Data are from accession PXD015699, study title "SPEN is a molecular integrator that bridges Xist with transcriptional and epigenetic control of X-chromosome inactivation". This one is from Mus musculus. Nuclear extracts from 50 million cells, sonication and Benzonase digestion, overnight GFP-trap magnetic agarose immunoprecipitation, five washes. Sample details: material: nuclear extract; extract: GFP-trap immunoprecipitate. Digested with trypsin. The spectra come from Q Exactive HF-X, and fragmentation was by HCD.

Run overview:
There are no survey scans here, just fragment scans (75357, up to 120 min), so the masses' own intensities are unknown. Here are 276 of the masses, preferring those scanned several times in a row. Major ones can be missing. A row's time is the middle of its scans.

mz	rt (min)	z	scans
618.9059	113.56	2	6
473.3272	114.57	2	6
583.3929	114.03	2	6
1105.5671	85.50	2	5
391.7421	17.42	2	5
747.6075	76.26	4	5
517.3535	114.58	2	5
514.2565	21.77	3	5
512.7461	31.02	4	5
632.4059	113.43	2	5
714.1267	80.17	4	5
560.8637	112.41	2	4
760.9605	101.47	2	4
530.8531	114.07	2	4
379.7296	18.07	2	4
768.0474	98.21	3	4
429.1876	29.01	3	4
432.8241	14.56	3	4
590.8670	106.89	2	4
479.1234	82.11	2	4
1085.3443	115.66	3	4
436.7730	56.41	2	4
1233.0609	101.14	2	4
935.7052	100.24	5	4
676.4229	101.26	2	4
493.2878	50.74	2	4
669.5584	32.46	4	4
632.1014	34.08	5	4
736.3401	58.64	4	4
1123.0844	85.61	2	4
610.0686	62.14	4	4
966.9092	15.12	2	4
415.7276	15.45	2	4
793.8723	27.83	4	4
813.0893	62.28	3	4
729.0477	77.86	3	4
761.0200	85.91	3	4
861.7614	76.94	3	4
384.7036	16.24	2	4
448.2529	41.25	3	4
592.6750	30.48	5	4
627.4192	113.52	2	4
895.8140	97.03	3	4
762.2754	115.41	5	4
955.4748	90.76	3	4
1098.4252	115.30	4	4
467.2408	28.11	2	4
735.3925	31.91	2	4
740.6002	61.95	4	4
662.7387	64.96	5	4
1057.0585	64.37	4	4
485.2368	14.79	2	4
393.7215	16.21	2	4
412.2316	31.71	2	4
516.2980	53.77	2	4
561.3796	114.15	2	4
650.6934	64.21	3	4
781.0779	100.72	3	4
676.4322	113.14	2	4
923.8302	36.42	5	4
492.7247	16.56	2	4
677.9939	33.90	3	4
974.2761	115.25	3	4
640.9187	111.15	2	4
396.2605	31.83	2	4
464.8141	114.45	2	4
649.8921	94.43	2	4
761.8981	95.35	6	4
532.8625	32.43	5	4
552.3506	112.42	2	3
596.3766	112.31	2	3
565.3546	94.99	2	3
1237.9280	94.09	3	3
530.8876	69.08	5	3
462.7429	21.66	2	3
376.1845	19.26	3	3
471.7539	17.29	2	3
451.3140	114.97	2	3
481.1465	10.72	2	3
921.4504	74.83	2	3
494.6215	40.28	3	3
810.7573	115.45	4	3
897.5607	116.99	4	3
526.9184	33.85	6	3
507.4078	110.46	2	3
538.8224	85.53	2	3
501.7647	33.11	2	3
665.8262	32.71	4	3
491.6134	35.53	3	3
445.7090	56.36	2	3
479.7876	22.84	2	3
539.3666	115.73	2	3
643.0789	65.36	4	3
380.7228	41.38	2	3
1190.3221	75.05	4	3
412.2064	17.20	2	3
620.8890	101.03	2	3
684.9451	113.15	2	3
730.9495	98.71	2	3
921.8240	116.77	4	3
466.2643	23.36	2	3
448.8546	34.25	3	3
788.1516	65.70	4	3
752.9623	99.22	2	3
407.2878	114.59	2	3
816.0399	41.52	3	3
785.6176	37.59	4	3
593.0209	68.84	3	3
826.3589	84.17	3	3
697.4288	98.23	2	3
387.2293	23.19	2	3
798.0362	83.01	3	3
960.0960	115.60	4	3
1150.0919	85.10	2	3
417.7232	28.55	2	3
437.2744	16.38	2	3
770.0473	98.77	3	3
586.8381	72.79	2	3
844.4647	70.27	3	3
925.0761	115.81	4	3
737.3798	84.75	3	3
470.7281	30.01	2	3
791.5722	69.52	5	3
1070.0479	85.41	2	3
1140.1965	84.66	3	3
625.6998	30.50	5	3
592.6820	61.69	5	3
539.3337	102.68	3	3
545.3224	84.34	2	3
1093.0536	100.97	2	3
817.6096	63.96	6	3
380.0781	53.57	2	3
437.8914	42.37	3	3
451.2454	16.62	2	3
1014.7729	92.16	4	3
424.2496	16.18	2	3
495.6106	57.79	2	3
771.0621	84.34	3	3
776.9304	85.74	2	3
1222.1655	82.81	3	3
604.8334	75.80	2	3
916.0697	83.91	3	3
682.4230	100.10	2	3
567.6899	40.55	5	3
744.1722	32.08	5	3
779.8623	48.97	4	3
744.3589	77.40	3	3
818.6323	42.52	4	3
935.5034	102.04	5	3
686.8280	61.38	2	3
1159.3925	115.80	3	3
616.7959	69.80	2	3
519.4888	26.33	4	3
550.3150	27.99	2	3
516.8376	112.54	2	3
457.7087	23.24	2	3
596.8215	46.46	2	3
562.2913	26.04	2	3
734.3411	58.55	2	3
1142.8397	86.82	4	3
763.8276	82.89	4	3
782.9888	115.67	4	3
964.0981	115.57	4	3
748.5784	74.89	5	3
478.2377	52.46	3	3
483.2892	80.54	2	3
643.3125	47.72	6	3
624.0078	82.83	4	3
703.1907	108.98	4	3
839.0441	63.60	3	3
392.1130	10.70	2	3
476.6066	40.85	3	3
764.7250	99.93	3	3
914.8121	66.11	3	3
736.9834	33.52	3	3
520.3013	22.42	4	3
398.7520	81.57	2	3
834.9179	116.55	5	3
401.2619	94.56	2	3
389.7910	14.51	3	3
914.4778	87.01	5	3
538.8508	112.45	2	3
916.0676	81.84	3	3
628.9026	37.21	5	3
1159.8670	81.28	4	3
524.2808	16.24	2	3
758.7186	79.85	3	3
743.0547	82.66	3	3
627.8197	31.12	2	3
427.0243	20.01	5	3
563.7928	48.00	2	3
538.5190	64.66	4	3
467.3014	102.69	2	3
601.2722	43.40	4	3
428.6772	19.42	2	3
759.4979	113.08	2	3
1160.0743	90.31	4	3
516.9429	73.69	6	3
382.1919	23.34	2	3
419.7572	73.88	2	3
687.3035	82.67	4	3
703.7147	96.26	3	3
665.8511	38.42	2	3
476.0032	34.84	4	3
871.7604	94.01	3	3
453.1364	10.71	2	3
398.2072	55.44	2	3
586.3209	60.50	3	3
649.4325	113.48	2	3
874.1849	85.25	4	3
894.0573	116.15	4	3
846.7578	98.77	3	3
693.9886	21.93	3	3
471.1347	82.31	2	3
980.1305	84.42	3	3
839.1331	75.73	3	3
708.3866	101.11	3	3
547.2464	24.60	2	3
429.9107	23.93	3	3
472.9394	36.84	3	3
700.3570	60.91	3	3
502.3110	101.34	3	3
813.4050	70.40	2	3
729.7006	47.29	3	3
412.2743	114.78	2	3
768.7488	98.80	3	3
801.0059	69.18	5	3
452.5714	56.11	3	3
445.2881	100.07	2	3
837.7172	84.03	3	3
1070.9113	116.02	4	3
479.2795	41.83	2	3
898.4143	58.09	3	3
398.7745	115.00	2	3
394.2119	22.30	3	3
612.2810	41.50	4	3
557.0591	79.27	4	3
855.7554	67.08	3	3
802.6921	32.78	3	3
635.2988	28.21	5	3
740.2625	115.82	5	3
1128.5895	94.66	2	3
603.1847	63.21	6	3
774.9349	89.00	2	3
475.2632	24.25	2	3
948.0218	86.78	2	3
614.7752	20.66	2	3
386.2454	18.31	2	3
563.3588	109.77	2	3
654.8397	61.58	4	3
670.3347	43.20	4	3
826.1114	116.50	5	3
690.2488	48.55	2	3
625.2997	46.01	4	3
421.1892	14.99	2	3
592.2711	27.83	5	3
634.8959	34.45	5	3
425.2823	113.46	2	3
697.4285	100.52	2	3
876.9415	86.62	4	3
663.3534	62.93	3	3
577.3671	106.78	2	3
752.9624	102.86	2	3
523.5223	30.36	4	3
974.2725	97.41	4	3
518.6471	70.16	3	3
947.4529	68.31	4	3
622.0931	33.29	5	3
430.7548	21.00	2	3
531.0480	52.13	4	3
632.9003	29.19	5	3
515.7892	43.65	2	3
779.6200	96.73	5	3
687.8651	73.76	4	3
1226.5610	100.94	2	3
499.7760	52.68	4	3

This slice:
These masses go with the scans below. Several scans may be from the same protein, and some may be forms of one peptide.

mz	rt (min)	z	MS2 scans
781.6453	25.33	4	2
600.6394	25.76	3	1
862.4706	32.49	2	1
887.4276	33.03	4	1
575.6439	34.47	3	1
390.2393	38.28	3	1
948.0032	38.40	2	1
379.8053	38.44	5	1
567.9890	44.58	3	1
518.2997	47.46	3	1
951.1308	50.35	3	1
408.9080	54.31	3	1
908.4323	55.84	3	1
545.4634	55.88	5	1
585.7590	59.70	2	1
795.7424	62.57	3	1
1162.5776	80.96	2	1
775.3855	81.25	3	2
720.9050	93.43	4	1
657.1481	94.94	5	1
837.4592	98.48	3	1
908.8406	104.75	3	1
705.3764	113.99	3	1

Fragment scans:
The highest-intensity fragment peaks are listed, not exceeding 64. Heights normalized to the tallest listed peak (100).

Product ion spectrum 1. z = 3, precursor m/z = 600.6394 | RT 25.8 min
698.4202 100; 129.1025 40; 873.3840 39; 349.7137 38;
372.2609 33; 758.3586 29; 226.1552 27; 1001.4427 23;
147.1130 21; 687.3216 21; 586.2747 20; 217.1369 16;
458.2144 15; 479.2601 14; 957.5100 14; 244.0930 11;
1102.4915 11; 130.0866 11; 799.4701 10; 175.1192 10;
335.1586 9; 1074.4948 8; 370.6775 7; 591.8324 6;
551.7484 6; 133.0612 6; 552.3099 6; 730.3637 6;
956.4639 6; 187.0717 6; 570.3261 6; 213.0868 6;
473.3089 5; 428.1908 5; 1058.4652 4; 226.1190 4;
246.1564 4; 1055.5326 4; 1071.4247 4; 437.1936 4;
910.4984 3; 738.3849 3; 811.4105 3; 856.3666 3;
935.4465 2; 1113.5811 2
Putative peptide: RWDQTADQTPGATPKK, very strong
Source protein: Splicing factor 3B subunit 1 (Sf3b1, Q99NB9)
Fragment matches: y1 147.1130; y3 372.2609; y4 473.3089; y7 698.4202; y7²⁺ 349.7137; y8 799.4701; y11 1113.5811; b3 458.2144; b4 586.2747; b5 687.3216; b6 758.3586; b7 873.3840; b7²⁺ 437.1936; b8 1001.4427; b9 1102.4915; b9²⁺ 551.7484; y1-H2O 129.1025; y1-NH3 130.0866; y9-NH3 910.4984; b5-H2O²⁺ 335.1586; b6-H2O²⁺ 370.6775; b7-NH3 856.3666; b7-H2O²⁺ 428.1908; a6 730.3637; a9 1074.4948; int AD 187.0717; int PGA 226.1190; int PK 226.1552; int DQ 244.0930

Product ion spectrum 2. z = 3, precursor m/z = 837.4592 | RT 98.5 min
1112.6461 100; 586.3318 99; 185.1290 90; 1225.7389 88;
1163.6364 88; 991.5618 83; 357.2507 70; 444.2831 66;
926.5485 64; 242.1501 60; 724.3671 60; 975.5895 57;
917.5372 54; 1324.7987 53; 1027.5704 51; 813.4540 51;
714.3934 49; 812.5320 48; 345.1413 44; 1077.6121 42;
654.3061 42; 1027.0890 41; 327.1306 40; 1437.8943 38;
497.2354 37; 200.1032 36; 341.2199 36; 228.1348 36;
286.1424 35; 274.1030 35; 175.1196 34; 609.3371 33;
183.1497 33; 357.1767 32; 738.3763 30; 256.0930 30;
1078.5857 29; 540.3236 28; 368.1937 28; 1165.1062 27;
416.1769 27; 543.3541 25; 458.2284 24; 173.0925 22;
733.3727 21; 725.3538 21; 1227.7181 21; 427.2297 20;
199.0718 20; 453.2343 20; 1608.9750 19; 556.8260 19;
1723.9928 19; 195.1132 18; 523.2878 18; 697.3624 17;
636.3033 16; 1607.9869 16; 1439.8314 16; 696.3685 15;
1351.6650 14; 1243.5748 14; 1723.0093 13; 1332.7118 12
Putative peptide: AIGDTAMQDGLLVLHYGLVVSPLK, very strong
Source protein: Polycomb group RING finger protein 6 (Pcgf6, Q99NA9)
Fragment matches: y3 357.2507; y4 444.2831; y5 543.3541; y8 812.5320; y9 975.5895; y10 1112.6461; y10²⁺ 556.8260; y11 1225.7389; y12 1324.7987; y13 1437.8943; y15 1607.9869; y16 1723.0093; y18²⁺ 991.5618; y19²⁺ 1027.0890; y20²⁺ 1077.6121; y22²⁺ 1163.6364; b2 185.1290; b3 242.1501; b4 357.1767; b5 458.2284; y17-NH3²⁺ 917.5372; int TA 173.0925; int GDT-H2O 256.0930; int GDT 274.1030; int IGD 286.1424; int GDTA 345.1413

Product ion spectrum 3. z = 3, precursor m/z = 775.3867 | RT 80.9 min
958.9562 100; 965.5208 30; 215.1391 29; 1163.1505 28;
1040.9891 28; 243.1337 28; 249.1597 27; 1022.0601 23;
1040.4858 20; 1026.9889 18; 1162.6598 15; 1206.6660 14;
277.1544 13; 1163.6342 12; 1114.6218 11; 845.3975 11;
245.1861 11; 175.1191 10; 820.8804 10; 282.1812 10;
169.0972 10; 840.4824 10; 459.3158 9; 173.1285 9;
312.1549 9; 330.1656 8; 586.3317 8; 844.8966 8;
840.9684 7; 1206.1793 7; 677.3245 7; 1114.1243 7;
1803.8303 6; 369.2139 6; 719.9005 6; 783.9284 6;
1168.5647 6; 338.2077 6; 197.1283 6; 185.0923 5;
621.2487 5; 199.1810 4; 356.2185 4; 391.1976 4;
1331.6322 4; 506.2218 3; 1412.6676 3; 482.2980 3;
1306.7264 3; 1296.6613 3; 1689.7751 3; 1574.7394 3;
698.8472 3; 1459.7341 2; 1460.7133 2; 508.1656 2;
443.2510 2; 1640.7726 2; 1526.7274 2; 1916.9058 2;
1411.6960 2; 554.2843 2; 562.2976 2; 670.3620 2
Putative peptide: IYNDDKNTYIRYELDYIL, strong
Source protein: a variant or close relative of Splicing factor 3B subunit 1 (Sf3b1, Q99NB9)
Fragment matches: y2 245.1861; b2 277.1544; b3 391.1976; b4 506.2218; b5 621.2487; b11²⁺ 698.8472; b13²⁺ 844.8966; b15 1916.9058; b15²⁺ 958.9562; b16²⁺ 1040.4858; a2 249.1597; int YNDD 508.1656; int IRYE 562.2976; b13²⁺ isotope 845.3975; b16²⁺ isotope 1040.9891

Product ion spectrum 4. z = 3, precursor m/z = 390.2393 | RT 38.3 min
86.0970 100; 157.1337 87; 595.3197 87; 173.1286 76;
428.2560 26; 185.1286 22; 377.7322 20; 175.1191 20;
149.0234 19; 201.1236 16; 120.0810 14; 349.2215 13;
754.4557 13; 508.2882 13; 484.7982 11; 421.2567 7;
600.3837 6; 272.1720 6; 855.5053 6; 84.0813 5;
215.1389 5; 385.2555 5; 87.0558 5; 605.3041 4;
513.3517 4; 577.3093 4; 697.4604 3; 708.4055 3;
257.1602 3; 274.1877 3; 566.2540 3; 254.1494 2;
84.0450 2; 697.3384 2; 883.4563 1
Putative peptide: SLITGPSKLPR, very strong
Source protein: Nuclear receptor corepressor 1 (Ncor1, Q60974)
Fragment matches: y1 175.1191; y2 272.1720; y3 385.2555; y4 513.3517; y5 600.3837; y6²⁺ 349.2215; y7 754.4557; y7²⁺ 377.7322; y8 855.5053; y8²⁺ 428.2560; y9²⁺ 484.7982; b2 201.1236; a2 173.1286; int IT 215.1389; K-NH3 immonium 84.0813; L/I immonium 86.0970

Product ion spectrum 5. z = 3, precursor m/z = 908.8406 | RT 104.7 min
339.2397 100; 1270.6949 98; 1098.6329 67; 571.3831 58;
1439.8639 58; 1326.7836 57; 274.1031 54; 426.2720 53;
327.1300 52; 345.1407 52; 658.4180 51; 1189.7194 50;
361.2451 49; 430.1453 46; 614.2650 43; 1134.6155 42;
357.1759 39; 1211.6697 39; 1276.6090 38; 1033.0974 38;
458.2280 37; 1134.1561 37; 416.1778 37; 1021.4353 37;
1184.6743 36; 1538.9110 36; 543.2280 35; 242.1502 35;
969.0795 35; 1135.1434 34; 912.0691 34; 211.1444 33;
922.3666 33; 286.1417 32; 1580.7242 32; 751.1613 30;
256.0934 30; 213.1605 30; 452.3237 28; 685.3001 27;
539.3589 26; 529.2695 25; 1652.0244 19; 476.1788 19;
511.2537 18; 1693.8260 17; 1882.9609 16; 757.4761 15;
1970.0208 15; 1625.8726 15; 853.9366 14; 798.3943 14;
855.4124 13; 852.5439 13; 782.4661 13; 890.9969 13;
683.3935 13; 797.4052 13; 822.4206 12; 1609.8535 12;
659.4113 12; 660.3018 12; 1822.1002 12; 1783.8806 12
Compared with scan 2, this peptide measures about 214.14 Da heavier. Recurring here: that scan's b3, b4 and b5. Shifted by that mass: that scan's y3 to 571.3831 (y5 here), y4 to 658.4180 (y6 here), y9 to 1189.7194 (y11 here), y10 to 1326.7836 (y12 here), y11 to 1439.8639 (y13 here).
Putative peptide: AIGDTAMQDGLLVLHYGLVVSPLKIT, very strong
Source protein: Polycomb group RING finger protein 6 (Pcgf6, Q99NA9)
Fragment matches: y3 361.2451; y5 571.3831; y6 658.4180; y7 757.4761; y11 1189.7194; y12 1326.7836; y13 1439.8639; y14 1538.9110; y15 1652.0244; y17 1822.1002; y18²⁺ 969.0795; y19²⁺ 1033.0974; y20²⁺ 1098.6329; y21²⁺ 1134.1561; y22²⁺ 1184.6743; y24²⁺ 1270.6949; b3 242.1502; b4 357.1759; b5 458.2280; b6 529.2695; b7 660.3018; b6-H2O 511.2537; int PL 211.1444; int LV 213.1605; int GDT-H2O 256.0934; int GDT 274.1031; int IGD 286.1417; int PLK 339.2397; int GDTA 345.1407; int SPLK 426.2720; int PLKI 452.3237

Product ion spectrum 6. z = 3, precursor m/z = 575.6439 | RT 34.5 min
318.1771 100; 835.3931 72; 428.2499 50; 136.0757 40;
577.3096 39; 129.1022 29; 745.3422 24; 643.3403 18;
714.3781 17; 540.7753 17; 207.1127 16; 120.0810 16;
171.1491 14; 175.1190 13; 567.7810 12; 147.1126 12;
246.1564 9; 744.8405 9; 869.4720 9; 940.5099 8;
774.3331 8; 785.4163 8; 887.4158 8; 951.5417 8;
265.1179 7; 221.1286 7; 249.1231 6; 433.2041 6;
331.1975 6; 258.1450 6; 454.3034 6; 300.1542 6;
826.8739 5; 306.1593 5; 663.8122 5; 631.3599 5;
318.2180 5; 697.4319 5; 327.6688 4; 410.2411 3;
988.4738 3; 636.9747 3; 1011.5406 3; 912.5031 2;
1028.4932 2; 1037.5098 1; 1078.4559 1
Putative peptide: AGELKVVN[+0.9840]GAAASQPPSK, strong
Source protein: Splicing factor 3B subunit 1 (Sf3b1, Q99NB9)
Fragment matches: y1 147.1126; y3 331.1975; y4 428.2499; y6 643.3403; y7 714.3781; y8 785.4163; y11 1028.4932; b9 869.4720; b10 940.5099; b11 1011.5406; y1-H2O 129.1022; y4-H2O 410.2411; int GEL 300.1542

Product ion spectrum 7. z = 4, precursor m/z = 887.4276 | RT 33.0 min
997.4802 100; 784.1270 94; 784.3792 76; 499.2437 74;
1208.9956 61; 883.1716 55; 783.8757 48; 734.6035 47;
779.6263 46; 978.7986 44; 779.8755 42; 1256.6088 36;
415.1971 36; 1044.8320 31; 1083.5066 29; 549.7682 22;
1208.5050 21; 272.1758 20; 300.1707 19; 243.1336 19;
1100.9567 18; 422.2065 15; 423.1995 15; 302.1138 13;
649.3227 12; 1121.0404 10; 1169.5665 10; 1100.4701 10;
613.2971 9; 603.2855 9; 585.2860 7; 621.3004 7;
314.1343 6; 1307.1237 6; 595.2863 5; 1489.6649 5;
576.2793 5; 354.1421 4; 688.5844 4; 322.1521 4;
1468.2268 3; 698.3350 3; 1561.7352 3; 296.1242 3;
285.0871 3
Putative peptide: IWDPTPSHTPAGAATPGRGDTPGHATPGHGGATSSAR, strong
Source protein: Splicing factor 3B subunit 1 (Sf3b1, Q99NB9)
Fragment matches: y7 649.3227; y9²⁺ 422.2065; y11 997.4802; y11²⁺ 499.2437; y12²⁺ 549.7682; y13 1169.5665; y13²⁺ 585.2860; y17 1561.7352; y28²⁺ 1256.6088; y29²⁺ 1307.1237; y32³⁺ 978.7986; y34³⁺ 1044.8320; y34⁴⁺ 783.8757; b2 300.1707; b3 415.1971; b5 613.2971; b23²⁺ 1121.0404; y13-H2O²⁺ 576.2793; b5-H2O 595.2863; a2 272.1758; precursor-NH3⁴⁺ 883.1716; int DPT-H2O 296.1242; int WD 302.1138; int DPT 314.1343; int PSH 322.1521; int TPSH 423.1995; int PTPSHT 621.3004; y34⁴⁺ isotope 784.1270; y34⁴⁺ 2nd isotope 784.3792

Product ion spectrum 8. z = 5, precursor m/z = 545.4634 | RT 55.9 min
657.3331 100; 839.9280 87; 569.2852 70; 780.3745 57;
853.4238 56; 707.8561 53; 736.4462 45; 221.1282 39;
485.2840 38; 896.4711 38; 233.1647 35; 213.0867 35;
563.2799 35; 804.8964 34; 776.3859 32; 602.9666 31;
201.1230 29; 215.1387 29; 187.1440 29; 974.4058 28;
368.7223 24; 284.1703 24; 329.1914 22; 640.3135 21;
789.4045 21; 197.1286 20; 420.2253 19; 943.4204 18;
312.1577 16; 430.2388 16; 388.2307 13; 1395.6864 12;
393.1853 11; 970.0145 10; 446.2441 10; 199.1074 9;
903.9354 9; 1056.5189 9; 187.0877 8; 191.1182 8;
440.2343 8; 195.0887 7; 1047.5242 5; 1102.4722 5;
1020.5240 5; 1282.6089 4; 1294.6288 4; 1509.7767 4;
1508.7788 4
Putative peptide: LSSWDQAETPGHTPSLRWDETPGR, strong
Source protein: Splicing factor 3B subunit 1 (Sf3b1, Q99NB9)
Fragment matches: y3 329.1914; y4 430.2388; y11²⁺ 657.3331; y12²⁺ 707.8561; y13²⁺ 776.3859; y14²⁺ 804.8964; y15²⁺ 853.4238; y15³⁺ 569.2852; y16³⁺ 602.9666; b2 201.1230; int TPGH 393.1853

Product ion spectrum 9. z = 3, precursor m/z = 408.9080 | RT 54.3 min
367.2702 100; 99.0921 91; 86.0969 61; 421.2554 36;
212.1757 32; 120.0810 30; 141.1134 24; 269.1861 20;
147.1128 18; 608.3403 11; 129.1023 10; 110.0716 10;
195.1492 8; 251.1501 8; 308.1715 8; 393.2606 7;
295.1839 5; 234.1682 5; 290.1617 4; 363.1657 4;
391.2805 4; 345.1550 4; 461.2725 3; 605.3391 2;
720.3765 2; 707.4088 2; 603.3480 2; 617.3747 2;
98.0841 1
Putative peptide: HLGLPVFNTVK, very strong
Source protein: Succinate--CoA ligase [ADP/GDP-forming] subunit alpha, mitochondrial (Suclg1, Q9WUM5)
Fragment matches: y1 147.1128; y4 461.2725; y5 608.3403; y6 707.4088; b2 251.1501; b3 308.1715; b4 421.2554; b6 617.3747; y1-H2O 129.1023; b3-H2O 290.1617; a4 393.2606; int FNT-H2O 345.1550; int FNT 363.1657; L/I immonium 86.0969; H immonium 110.0716; F immonium 120.0810

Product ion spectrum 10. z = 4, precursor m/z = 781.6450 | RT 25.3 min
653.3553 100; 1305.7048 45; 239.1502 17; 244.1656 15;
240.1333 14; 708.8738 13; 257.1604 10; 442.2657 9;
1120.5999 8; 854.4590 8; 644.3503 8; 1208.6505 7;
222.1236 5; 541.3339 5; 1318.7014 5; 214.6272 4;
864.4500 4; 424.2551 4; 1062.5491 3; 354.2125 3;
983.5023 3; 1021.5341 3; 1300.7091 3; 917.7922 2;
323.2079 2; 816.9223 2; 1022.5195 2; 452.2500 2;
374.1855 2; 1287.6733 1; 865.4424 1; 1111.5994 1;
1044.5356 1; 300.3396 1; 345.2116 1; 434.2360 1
Putative peptide: unknown

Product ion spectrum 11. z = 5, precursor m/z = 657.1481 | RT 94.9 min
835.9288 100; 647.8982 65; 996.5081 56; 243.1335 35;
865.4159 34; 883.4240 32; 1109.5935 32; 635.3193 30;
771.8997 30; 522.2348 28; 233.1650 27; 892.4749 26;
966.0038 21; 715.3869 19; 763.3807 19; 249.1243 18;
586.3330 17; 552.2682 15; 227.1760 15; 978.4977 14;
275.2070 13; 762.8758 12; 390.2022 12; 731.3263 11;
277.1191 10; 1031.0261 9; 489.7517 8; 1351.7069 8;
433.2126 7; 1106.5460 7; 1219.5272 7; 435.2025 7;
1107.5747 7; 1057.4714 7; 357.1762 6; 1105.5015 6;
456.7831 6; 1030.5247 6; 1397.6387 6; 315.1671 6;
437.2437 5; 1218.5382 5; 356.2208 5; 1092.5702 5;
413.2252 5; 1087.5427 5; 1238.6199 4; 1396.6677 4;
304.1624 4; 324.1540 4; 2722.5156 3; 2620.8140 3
Putative peptide: IPPELDMSLLLEFIGANEDTGHFKPLEKK, strong
Source protein: Polycomb group RING finger protein 6 (Pcgf6, Q99NA9)
Fragment matches: y2 275.2070; y13²⁺ 771.8997; y15²⁺ 835.9288; y16²⁺ 892.4749; y17²⁺ 966.0038; y18²⁺ 1030.5247; b4 437.2437; b8 883.4240; b9 996.5081; b10 1109.5935; b12 1351.7069; y13-NH3²⁺ 763.3807; b8-H2O 865.4159; b9-H2O 978.4977; int LL 227.1760; int EL 243.1335; int EF-CO 249.1243; int EF 277.1191; int PPE 324.1540; int LLE 356.2208; int LEF 390.2022; int PPELD 552.2682; y18²⁺ isotope 1031.0261

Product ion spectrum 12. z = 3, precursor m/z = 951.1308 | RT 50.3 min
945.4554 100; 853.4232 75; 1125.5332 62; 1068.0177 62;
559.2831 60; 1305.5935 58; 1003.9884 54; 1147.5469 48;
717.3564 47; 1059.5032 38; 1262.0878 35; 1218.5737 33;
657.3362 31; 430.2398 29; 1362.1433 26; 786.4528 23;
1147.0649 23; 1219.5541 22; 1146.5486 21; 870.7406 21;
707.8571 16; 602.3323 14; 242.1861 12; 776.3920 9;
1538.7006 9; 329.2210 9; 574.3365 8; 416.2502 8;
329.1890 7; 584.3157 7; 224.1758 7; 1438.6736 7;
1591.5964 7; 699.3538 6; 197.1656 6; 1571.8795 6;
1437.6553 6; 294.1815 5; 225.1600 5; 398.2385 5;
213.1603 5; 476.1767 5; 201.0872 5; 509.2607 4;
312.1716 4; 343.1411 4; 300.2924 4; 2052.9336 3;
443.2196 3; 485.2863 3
Relative to scan 8, the neutral mass is about 128.09 Da heavier. Shared peaks include that scan's y3, y4, y11²⁺, y12²⁺, y13²⁺ and y15²⁺. Shifted by that mass: scan 8's b2 to 329.2210 (b3 here).
Putative peptide: KLSSWDQAETPGHTPSLRWDETPGR, very strong
Source protein: Splicing factor 3B subunit 1 (Sf3b1, Q99NB9)
Fragment matches: y3 329.1890; y4 430.2398; y5 559.2831; y11²⁺ 657.3362; y12²⁺ 707.8571; y13²⁺ 776.3920; y15²⁺ 853.4232; y18²⁺ 1003.9884; y19²⁺ 1068.0177; y20²⁺ 1125.5332; y21²⁺ 1218.5737; y23²⁺ 1305.5935; y23³⁺ 870.7406; y24²⁺ 1362.1433; b2 242.1861; b3 329.2210; b4 416.2502; b5 602.3323; b6 717.3564; b10 1146.5486; b13 1437.6553; b14 1538.7006; b20²⁺ 1147.0649; b22²⁺ 1262.0878; y3-NH3 312.1716; y19-NH3²⁺ 1059.5032; b2-H2O 224.1758; b2-NH3 225.1600; b4-H2O 398.2385; b5-H2O 584.3157; b6-H2O 699.3538; a5 574.3365; precursor-NH3³⁺ 945.4554; int AE 201.0872; int SSWD 476.1767

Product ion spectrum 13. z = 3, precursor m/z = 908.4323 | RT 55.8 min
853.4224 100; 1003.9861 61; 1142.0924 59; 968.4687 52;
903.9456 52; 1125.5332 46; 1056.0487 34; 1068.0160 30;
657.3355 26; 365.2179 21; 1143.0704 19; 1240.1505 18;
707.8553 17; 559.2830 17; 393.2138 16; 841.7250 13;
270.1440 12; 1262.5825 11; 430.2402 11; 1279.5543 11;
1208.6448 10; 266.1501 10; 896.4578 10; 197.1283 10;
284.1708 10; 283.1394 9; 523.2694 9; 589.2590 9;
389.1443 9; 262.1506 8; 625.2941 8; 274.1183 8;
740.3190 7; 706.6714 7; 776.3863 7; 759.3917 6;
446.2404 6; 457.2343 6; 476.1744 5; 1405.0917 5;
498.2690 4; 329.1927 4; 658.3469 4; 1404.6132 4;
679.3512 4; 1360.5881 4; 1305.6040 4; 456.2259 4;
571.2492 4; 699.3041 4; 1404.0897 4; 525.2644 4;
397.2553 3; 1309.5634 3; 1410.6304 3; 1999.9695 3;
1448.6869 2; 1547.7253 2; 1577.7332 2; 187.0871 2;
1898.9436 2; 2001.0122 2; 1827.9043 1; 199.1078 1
Same neutral mass as scan 8, in a different charge state and at about the same time. Shared peaks include that scan's y3, y4, y11²⁺, y12²⁺, y13²⁺ and y15²⁺.
Putative peptide: LSSWDQAETPGHTPSLRWDETPGR, very strong
Source protein: Splicing factor 3B subunit 1 (Sf3b1, Q99NB9)
Fragment matches: y3 329.1927; y4 430.2402; y5 559.2830; y11²⁺ 657.3355; y12²⁺ 707.8553; y13²⁺ 776.3863; y15²⁺ 853.4224; y16²⁺ 903.9456; y17²⁺ 968.4687; y18²⁺ 1003.9861; y19²⁺ 1068.0160; y20²⁺ 1125.5332; y22³⁺ 841.7250; y23²⁺ 1305.6040; b5 589.2590; b13 1410.6304; b3-H2O 270.1440; b4-H2O 456.2259; b5-H2O 571.2492; b6-H2O 699.3041; int TP 199.1078; int SW 274.1183; int SWD 389.1443; int SSWD 476.1744

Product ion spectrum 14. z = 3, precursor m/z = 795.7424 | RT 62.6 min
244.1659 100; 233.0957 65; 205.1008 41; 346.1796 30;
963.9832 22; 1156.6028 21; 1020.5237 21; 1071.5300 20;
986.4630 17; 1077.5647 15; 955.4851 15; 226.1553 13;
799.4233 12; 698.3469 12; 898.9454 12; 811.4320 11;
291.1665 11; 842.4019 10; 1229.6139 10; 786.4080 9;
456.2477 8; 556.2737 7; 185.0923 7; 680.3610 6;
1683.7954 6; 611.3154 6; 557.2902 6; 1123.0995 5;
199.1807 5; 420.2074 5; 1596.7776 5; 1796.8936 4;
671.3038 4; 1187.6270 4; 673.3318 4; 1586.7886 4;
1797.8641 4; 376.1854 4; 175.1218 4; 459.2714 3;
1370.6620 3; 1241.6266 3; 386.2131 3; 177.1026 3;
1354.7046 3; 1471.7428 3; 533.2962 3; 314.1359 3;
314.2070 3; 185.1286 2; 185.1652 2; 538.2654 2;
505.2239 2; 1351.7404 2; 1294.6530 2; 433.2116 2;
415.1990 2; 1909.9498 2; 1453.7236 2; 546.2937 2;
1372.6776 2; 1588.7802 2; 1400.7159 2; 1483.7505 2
Putative peptide: TMIISPERLDPFADGGKTPDPK, very strong
Source protein: Splicing factor 3B subunit 1 (Sf3b1, Q99NB9)
Fragment matches: y2 244.1659; y4 456.2477; y5 557.2902; y8 799.4233; y12 1229.6139; y18²⁺ 963.9832; y19²⁺ 1020.5237; b2 233.0957; b3 346.1796; b5 546.2937; b10 1156.6028; b12 1400.7159; b14 1586.7886; b20²⁺ 1071.5300; y2-H2O 226.1553; y18-NH3 1909.9498; b16-NH3 1683.7954; b16-NH3²⁺ 842.4019; a2 205.1008; int SP 185.0923; int SPE 314.1359; int IIS 314.2070; int PERLD 611.3154

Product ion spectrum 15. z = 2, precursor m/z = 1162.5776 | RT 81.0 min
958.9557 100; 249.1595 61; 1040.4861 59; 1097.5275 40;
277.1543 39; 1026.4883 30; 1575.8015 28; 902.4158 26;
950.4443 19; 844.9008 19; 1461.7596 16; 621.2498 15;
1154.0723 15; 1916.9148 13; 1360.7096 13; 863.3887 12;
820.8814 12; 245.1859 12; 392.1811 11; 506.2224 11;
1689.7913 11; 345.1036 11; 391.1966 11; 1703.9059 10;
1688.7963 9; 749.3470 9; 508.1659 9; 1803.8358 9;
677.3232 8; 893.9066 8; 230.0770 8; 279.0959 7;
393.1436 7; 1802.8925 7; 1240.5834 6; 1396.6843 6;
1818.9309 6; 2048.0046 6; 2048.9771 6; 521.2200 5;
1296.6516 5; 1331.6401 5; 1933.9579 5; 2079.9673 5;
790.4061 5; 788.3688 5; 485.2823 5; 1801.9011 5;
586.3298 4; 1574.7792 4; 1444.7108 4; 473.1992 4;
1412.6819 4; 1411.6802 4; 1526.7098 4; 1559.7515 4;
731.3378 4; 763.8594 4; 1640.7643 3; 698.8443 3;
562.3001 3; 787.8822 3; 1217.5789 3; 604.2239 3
The same neutral mass as scan 3, in a different charge state and at about the same time. Recurring here: scan 3's b4, b5, b11²⁺, b13²⁺, b15, b15²⁺, b16²⁺ and y2.
Putative peptide: IYNDDKNTYIRYELDYIL, very strong
Source protein: a variant or close relative of Splicing factor 3B subunit 1 (Sf3b1, Q99NB9)
Fragment matches: y2 245.1859; y10 1360.7096; y11 1461.7596; y12 1575.8015; y13 1703.9059; y14 1818.9309; y15 1933.9579; y16 2048.0046; b2 277.1543; b3 391.1966; b4 506.2224; b5 621.2498; b6 749.3470; b7 863.3887; b10 1240.5834; b11 1396.6843; b11²⁺ 698.8443; b12 1559.7515; b13 1688.7963; b13²⁺ 844.9008; b15 1916.9148; b15²⁺ 958.9557; b16 2079.9673; b16²⁺ 1040.4861; y17-NH3²⁺ 1097.5275; b5-NH3 604.2239; b6-H2O 731.3378; b15-NH3²⁺ 950.4443; a2 249.1595; precursor-NH3²⁺ 1154.0723; int ND 230.0770; int DY 279.0959; int NDD 345.1036; int LDY 392.1811; int YND 393.1436; int NDDK 473.1992; int YNDD 508.1659; int YELD 521.2200; int IRYE 562.3001; b13 isotope 1689.7913

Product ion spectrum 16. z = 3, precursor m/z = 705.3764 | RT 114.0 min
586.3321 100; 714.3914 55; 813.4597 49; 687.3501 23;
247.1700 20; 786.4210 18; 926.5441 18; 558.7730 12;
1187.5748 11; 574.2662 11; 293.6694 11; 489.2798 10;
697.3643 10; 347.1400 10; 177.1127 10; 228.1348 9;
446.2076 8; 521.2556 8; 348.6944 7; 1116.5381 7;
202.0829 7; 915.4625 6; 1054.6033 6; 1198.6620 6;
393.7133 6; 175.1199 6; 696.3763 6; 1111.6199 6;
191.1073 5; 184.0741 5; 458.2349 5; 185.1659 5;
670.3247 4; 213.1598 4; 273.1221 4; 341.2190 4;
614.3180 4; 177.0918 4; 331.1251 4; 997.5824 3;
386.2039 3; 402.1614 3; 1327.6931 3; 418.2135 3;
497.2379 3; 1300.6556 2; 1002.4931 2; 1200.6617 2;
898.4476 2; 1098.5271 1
Putative peptide: not identified

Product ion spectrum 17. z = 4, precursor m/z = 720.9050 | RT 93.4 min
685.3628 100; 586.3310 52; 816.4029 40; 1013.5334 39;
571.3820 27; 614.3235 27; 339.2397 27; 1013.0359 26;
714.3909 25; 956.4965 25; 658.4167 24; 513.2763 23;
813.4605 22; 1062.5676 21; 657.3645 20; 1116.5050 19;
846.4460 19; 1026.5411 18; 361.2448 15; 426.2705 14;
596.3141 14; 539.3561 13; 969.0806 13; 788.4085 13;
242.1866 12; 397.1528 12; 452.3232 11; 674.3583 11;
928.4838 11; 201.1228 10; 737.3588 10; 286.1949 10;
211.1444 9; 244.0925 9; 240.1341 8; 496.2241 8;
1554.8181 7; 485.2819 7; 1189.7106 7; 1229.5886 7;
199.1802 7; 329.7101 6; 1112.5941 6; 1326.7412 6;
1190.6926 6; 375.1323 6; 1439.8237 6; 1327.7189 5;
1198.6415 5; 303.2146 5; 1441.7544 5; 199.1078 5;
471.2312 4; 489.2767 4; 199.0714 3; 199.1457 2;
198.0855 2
Relative to scan 5, this peptide measures about 156.09 Da heavier. Recurring here: that scan's y3, y5, y6, y11 and y18²⁺. Shifted by that mass: scan 5's b4 to 513.2763 (b5 here), b5 to 614.3235 (b6 here), b6 to 685.3628 (b7 here), b7 to 816.4029 (b8 here).
Putative peptide: RAIGDTAMQDGLLVLHYGLVVSPLKIT, very strong
Source protein: Polycomb group RING finger protein 6 (Pcgf6, Q99NA9)
Fragment matches: y3 361.2448; y5 571.3820; y5²⁺ 286.1949; y6 658.4167; y6²⁺ 329.7101; y11 1189.7106; y18²⁺ 969.0806; b5 513.2763; b6 614.3235; b7 685.3628; b8 816.4029; b11 1116.5050; b12 1229.5886; b14 1441.7544; b15 1554.8181; b16²⁺ 846.4460; b18²⁺ 956.4965; b19²⁺ 1013.0359; b20²⁺ 1062.5676; b6-H2O 596.3141; a5 485.2819; a6 586.3310; a7 657.3645; a8 788.4085; int VV 199.1457; int PL 211.1444; int LK 242.1866; int QD 244.0925; int PLK 339.2397; int MQD 375.1323; int SPLK 426.2705; int PLKI 452.3232; b19²⁺ isotope 1013.5334

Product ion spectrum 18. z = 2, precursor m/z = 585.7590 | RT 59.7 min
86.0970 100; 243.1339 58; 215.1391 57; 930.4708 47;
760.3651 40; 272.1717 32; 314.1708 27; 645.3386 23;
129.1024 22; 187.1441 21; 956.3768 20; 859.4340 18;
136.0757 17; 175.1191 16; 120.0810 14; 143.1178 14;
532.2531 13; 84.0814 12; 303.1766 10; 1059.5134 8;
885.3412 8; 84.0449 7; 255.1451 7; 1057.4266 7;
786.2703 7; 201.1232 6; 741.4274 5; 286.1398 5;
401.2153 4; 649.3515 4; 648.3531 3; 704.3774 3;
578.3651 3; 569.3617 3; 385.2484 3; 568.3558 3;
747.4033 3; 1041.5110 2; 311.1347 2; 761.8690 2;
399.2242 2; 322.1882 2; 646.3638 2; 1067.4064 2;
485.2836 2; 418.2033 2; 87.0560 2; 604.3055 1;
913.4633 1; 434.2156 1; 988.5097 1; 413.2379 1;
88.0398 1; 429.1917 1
Putative peptide: LTAVCM[+15.9949]E[-18.0106]CFR, strong
Source protein: Thymidine kinase, cytosolic (Tk1, P04184)
Fragment matches: y1 175.1191; y2 322.1882; y6 786.2703; y7 885.3412; y8 956.3768; y9 1057.4266; b2 215.1391; b4 385.2484; a2 187.1441; L/I immonium 86.0970; F immonium 120.0810

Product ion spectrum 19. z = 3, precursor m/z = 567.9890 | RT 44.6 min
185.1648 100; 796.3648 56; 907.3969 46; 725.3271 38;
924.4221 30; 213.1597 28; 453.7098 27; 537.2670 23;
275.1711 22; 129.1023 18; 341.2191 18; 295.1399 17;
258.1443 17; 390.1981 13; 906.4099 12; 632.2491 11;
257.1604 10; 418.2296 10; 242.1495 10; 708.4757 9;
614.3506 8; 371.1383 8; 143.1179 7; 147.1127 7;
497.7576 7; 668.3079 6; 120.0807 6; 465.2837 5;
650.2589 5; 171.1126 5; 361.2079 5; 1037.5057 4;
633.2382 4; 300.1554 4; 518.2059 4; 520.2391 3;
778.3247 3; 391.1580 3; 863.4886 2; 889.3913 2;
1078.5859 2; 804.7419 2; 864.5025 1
Putative peptide: GLEVPKPAAPQPVPSSK, strong
Source protein: Polycomb group RING finger protein 6 (Pcgf6, Q99NA9)
Fragment matches: y1 147.1127; y4 418.2296; y6 614.3506; y11 1078.5859; b2 171.1126; b3 300.1554; y1-H2O 129.1023; a2 143.1179
Apparently also in the isolation window: VIQAGMFDQK (2+, m/z 568.79): b2 213.1597; y2 275.1711; b3 341.2191; y3 390.1981; y4 537.2670; y5 668.3079; y6 725.3271; y7 796.3648; y8 924.4221; y9 1037.5057

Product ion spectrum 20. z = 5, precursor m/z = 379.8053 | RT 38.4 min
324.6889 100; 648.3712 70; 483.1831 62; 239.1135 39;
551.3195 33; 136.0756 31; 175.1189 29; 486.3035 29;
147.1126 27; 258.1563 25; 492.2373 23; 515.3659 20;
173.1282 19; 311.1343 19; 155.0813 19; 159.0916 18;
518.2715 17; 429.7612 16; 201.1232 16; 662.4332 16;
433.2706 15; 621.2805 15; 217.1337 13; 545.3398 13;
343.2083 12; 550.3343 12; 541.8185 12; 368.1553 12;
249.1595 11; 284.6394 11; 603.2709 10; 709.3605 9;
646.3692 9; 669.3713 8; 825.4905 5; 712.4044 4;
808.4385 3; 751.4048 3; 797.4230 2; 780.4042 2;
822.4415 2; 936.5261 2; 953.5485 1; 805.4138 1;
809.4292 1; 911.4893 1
Putative peptide: THEDIEAQIREIQGKK, strong
Source protein: Splicing factor 3B subunit 1 (Sf3b1, Q99NB9)
Fragment matches: y1 147.1126; y7²⁺ 429.7612; y8²⁺ 486.3035; y9²⁺ 550.3343; b2 239.1135; b3 368.1553; b4 483.1831; y9-NH3²⁺ 541.8185; b12-H2O²⁺ 709.3605

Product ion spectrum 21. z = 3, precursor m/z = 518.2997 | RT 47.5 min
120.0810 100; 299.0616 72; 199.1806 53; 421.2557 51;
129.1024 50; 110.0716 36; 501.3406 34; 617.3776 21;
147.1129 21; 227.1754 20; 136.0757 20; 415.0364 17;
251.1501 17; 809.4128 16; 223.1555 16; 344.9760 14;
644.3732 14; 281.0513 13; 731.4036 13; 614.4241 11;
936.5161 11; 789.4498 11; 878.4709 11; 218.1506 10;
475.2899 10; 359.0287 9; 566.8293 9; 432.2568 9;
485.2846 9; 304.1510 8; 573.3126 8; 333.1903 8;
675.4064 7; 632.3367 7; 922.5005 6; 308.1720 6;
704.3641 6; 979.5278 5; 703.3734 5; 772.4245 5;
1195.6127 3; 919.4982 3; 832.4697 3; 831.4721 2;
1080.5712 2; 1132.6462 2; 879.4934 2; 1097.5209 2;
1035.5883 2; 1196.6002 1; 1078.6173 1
Against scan 9, this peptide measures about 328.18 Da heavier. Shared peaks include that scan's b2, b3, b4, b6 and y1. Shifted by that mass: that scan's y4 to 789.4498 (y7 here), y5 to 936.5161 (y8 here), y6 to 1035.5883 (y9 here).
Putative peptide: HLGLPVFNTVKEAK, very strong
Source protein: Succinate--CoA ligase [ADP/GDP-forming] subunit alpha, mitochondrial (Suclg1, Q9WUM5)
Fragment matches: y1 147.1129; y2 218.1506; y4 475.2899; y6 675.4064; y7 789.4498; y8 936.5161; y9 1035.5883; y10 1132.6462; y10²⁺ 566.8293; b2 251.1501; b3 308.1720; b4 421.2557; b6 617.3776; b9 979.5278; b10 1078.6173; y1-H2O 129.1024; y7-NH3 772.4245; y8-NH3 919.4982; a2 223.1555; H immonium 110.0716; F immonium 120.0810

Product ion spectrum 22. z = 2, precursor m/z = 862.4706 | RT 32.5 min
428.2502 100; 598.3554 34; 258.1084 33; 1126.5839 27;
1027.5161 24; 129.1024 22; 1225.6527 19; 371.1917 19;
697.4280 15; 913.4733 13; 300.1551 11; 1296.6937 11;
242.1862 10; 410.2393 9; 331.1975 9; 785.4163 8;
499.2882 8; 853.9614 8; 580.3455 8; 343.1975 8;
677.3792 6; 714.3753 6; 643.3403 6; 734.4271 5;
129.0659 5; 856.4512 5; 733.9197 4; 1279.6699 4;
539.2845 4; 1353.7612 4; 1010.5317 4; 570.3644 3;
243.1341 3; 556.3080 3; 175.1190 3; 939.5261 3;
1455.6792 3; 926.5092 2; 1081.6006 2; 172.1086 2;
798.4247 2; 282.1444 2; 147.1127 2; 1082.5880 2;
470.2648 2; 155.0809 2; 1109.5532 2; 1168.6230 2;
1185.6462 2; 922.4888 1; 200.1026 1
Against scan 6, the neutral mass is about 0.98 Da lighter. Recurring here: that scan's y1, y3, y4, y6, y7 and y8. Shifted by that mass: scan 6's b10 to 939.5261, y11 to 1027.5161.
Putative peptide: AGELKVVNGAAASQPPSK, very strong
Source protein: Splicing factor 3B subunit 1 (Sf3b1, Q99NB9)
Fragment matches: y1 147.1127; y3 331.1975; y4 428.2502; y5 556.3080; y6 643.3403; y7 714.3753; y8 785.4163; y9 856.4512; y10 913.4733; y11 1027.5161; y12 1126.5839; y13 1225.6527; y14²⁺ 677.3792; y15²⁺ 733.9197; b2 129.0659; b3 258.1084; b4 371.1917; b5 499.2882; b6 598.3554; b7 697.4280; b10 939.5261; b10²⁺ 470.2648; b12 1081.6006; b13 1168.6230; b14 1296.6937; y1-H2O 129.1024; y4-H2O 410.2393; y5-NH3 539.2845; y12-NH3 1109.5532; b6-H2O 580.3455; b14-NH3 1279.6699; a4 343.1975; a6 570.3644; precursor-NH3²⁺ 853.9614; int GAA 200.1026; int LK 242.1862; int EL 243.1341; int PPS 282.1444; int GEL 300.1551; y15²⁺ isotope 734.4271

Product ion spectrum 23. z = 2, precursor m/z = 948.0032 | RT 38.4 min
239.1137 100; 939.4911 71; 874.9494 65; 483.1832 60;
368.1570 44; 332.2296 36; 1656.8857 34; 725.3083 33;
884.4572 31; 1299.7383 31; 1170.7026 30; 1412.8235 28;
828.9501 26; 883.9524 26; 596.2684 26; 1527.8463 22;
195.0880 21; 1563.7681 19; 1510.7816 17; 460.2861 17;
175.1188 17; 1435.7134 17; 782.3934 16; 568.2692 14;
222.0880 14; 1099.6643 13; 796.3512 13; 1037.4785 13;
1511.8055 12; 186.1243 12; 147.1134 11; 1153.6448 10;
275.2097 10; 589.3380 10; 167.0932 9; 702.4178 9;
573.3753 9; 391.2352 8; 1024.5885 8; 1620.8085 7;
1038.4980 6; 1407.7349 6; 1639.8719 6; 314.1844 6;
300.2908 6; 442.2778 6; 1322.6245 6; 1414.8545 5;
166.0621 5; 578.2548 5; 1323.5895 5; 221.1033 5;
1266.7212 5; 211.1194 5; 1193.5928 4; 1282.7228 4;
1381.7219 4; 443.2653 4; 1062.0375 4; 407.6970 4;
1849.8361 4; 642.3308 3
The same neutral mass as scan 20, at another charge and at about the same time. Shared peaks include that scan's b2, b3, b4 and y1.
Putative peptide: THEDIEAQIREIQGKK, very strong
Source protein: Splicing factor 3B subunit 1 (Sf3b1, Q99NB9)
Fragment matches: y1 147.1134; y2 275.2097; y3 332.2296; y4 460.2861; y5 573.3753; y6 702.4178; y9 1099.6643; y10 1170.7026; y11 1299.7383; y12 1412.8235; y13 1527.8463; y14 1656.8857; y14²⁺ 828.9501; b2 239.1137; b3 368.1570; b4 483.1832; b5 596.2684; b6 725.3083; b7 796.3512; b9 1037.4785; b10 1193.5928; b11 1322.6245; b12 1435.7134; b13 1563.7681; b13²⁺ 782.3934; b14 1620.8085; b15²⁺ 874.9494; y4-H2O 442.2778; y4-NH3 443.2653; y11-NH3 1282.7228; y14-NH3 1639.8719; b2-H2O 221.1033; b5-H2O 578.2548; a2 211.1194; a5 568.2692; precursor-NH3²⁺ 939.4911; int GK 186.1243; int QGK 314.1844

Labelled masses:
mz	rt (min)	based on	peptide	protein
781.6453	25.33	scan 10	no label	-
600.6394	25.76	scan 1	RWDQTADQTPGATPKK	Sf3b1
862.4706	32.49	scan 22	AGELKVVNGAAASQPPSK	Sf3b1
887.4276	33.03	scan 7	IWDPTPSHTPAGAATPGRGDTPGHATPGHGGATSSAR	Sf3b1
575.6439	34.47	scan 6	AGELKVVN[+0.9840]GAAASQPPSK	Sf3b1
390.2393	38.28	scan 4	SLITGPSKLPR	Ncor1
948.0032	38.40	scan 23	THEDIEAQIREIQGKK	Sf3b1
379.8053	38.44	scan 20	THEDIEAQIREIQGKK	Sf3b1
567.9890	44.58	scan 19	GLEVPKPAAPQPVPSSK	Pcgf6
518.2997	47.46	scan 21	HLGLPVFNTVKEAK	Suclg1
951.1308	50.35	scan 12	KLSSWDQAETPGHTPSLRWDETPGR	Sf3b1
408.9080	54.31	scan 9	HLGLPVFNTVK	Suclg1
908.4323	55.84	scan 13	LSSWDQAETPGHTPSLRWDETPGR	Sf3b1
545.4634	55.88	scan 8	LSSWDQAETPGHTPSLRWDETPGR	Sf3b1
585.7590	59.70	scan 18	LTAVCM[+15.9949]E[-18.0106]CFR	Tk1
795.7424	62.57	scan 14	TMIISPERLDPFADGGKTPDPK	Sf3b1
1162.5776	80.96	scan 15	IYNDDKNTYIRYELDYIL	a variant or close relative of Sf3b1
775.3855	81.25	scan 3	IYNDDKNTYIRYELDYIL	a variant or close relative of Sf3b1
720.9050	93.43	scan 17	RAIGDTAMQDGLLVLHYGLVVSPLKIT	Pcgf6
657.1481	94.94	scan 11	IPPELDMSLLLEFIGANEDTGHFKPLEKK	Pcgf6
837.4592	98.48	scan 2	AIGDTAMQDGLLVLHYGLVVSPLK	Pcgf6
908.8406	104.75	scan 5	AIGDTAMQDGLLVLHYGLVVSPLKIT	Pcgf6
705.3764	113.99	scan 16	no label	-

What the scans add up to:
- Scans 1, 3, 6, 7, 8, 12, 13, 14, 15, 20, 22 and 23: 8 peptides of Splicing factor 3B subunit 1 (Sf3b1, Q99NB9) or of its close relatives.
- Scans 2, 5, 11, 17 and 19: 5 peptides of Polycomb group RING finger protein 6 (Pcgf6, Q99NA9). These scans cover residues 221-237, 250-278 and 327-353 of its 353 residues.
- Scans 9 and 21: 2 peptides of Succinate--CoA ligase [ADP/GDP-forming] subunit alpha, mitochondrial (Suclg1, Q9WUM5). These scans cover residues 95-108 of its 346 residues.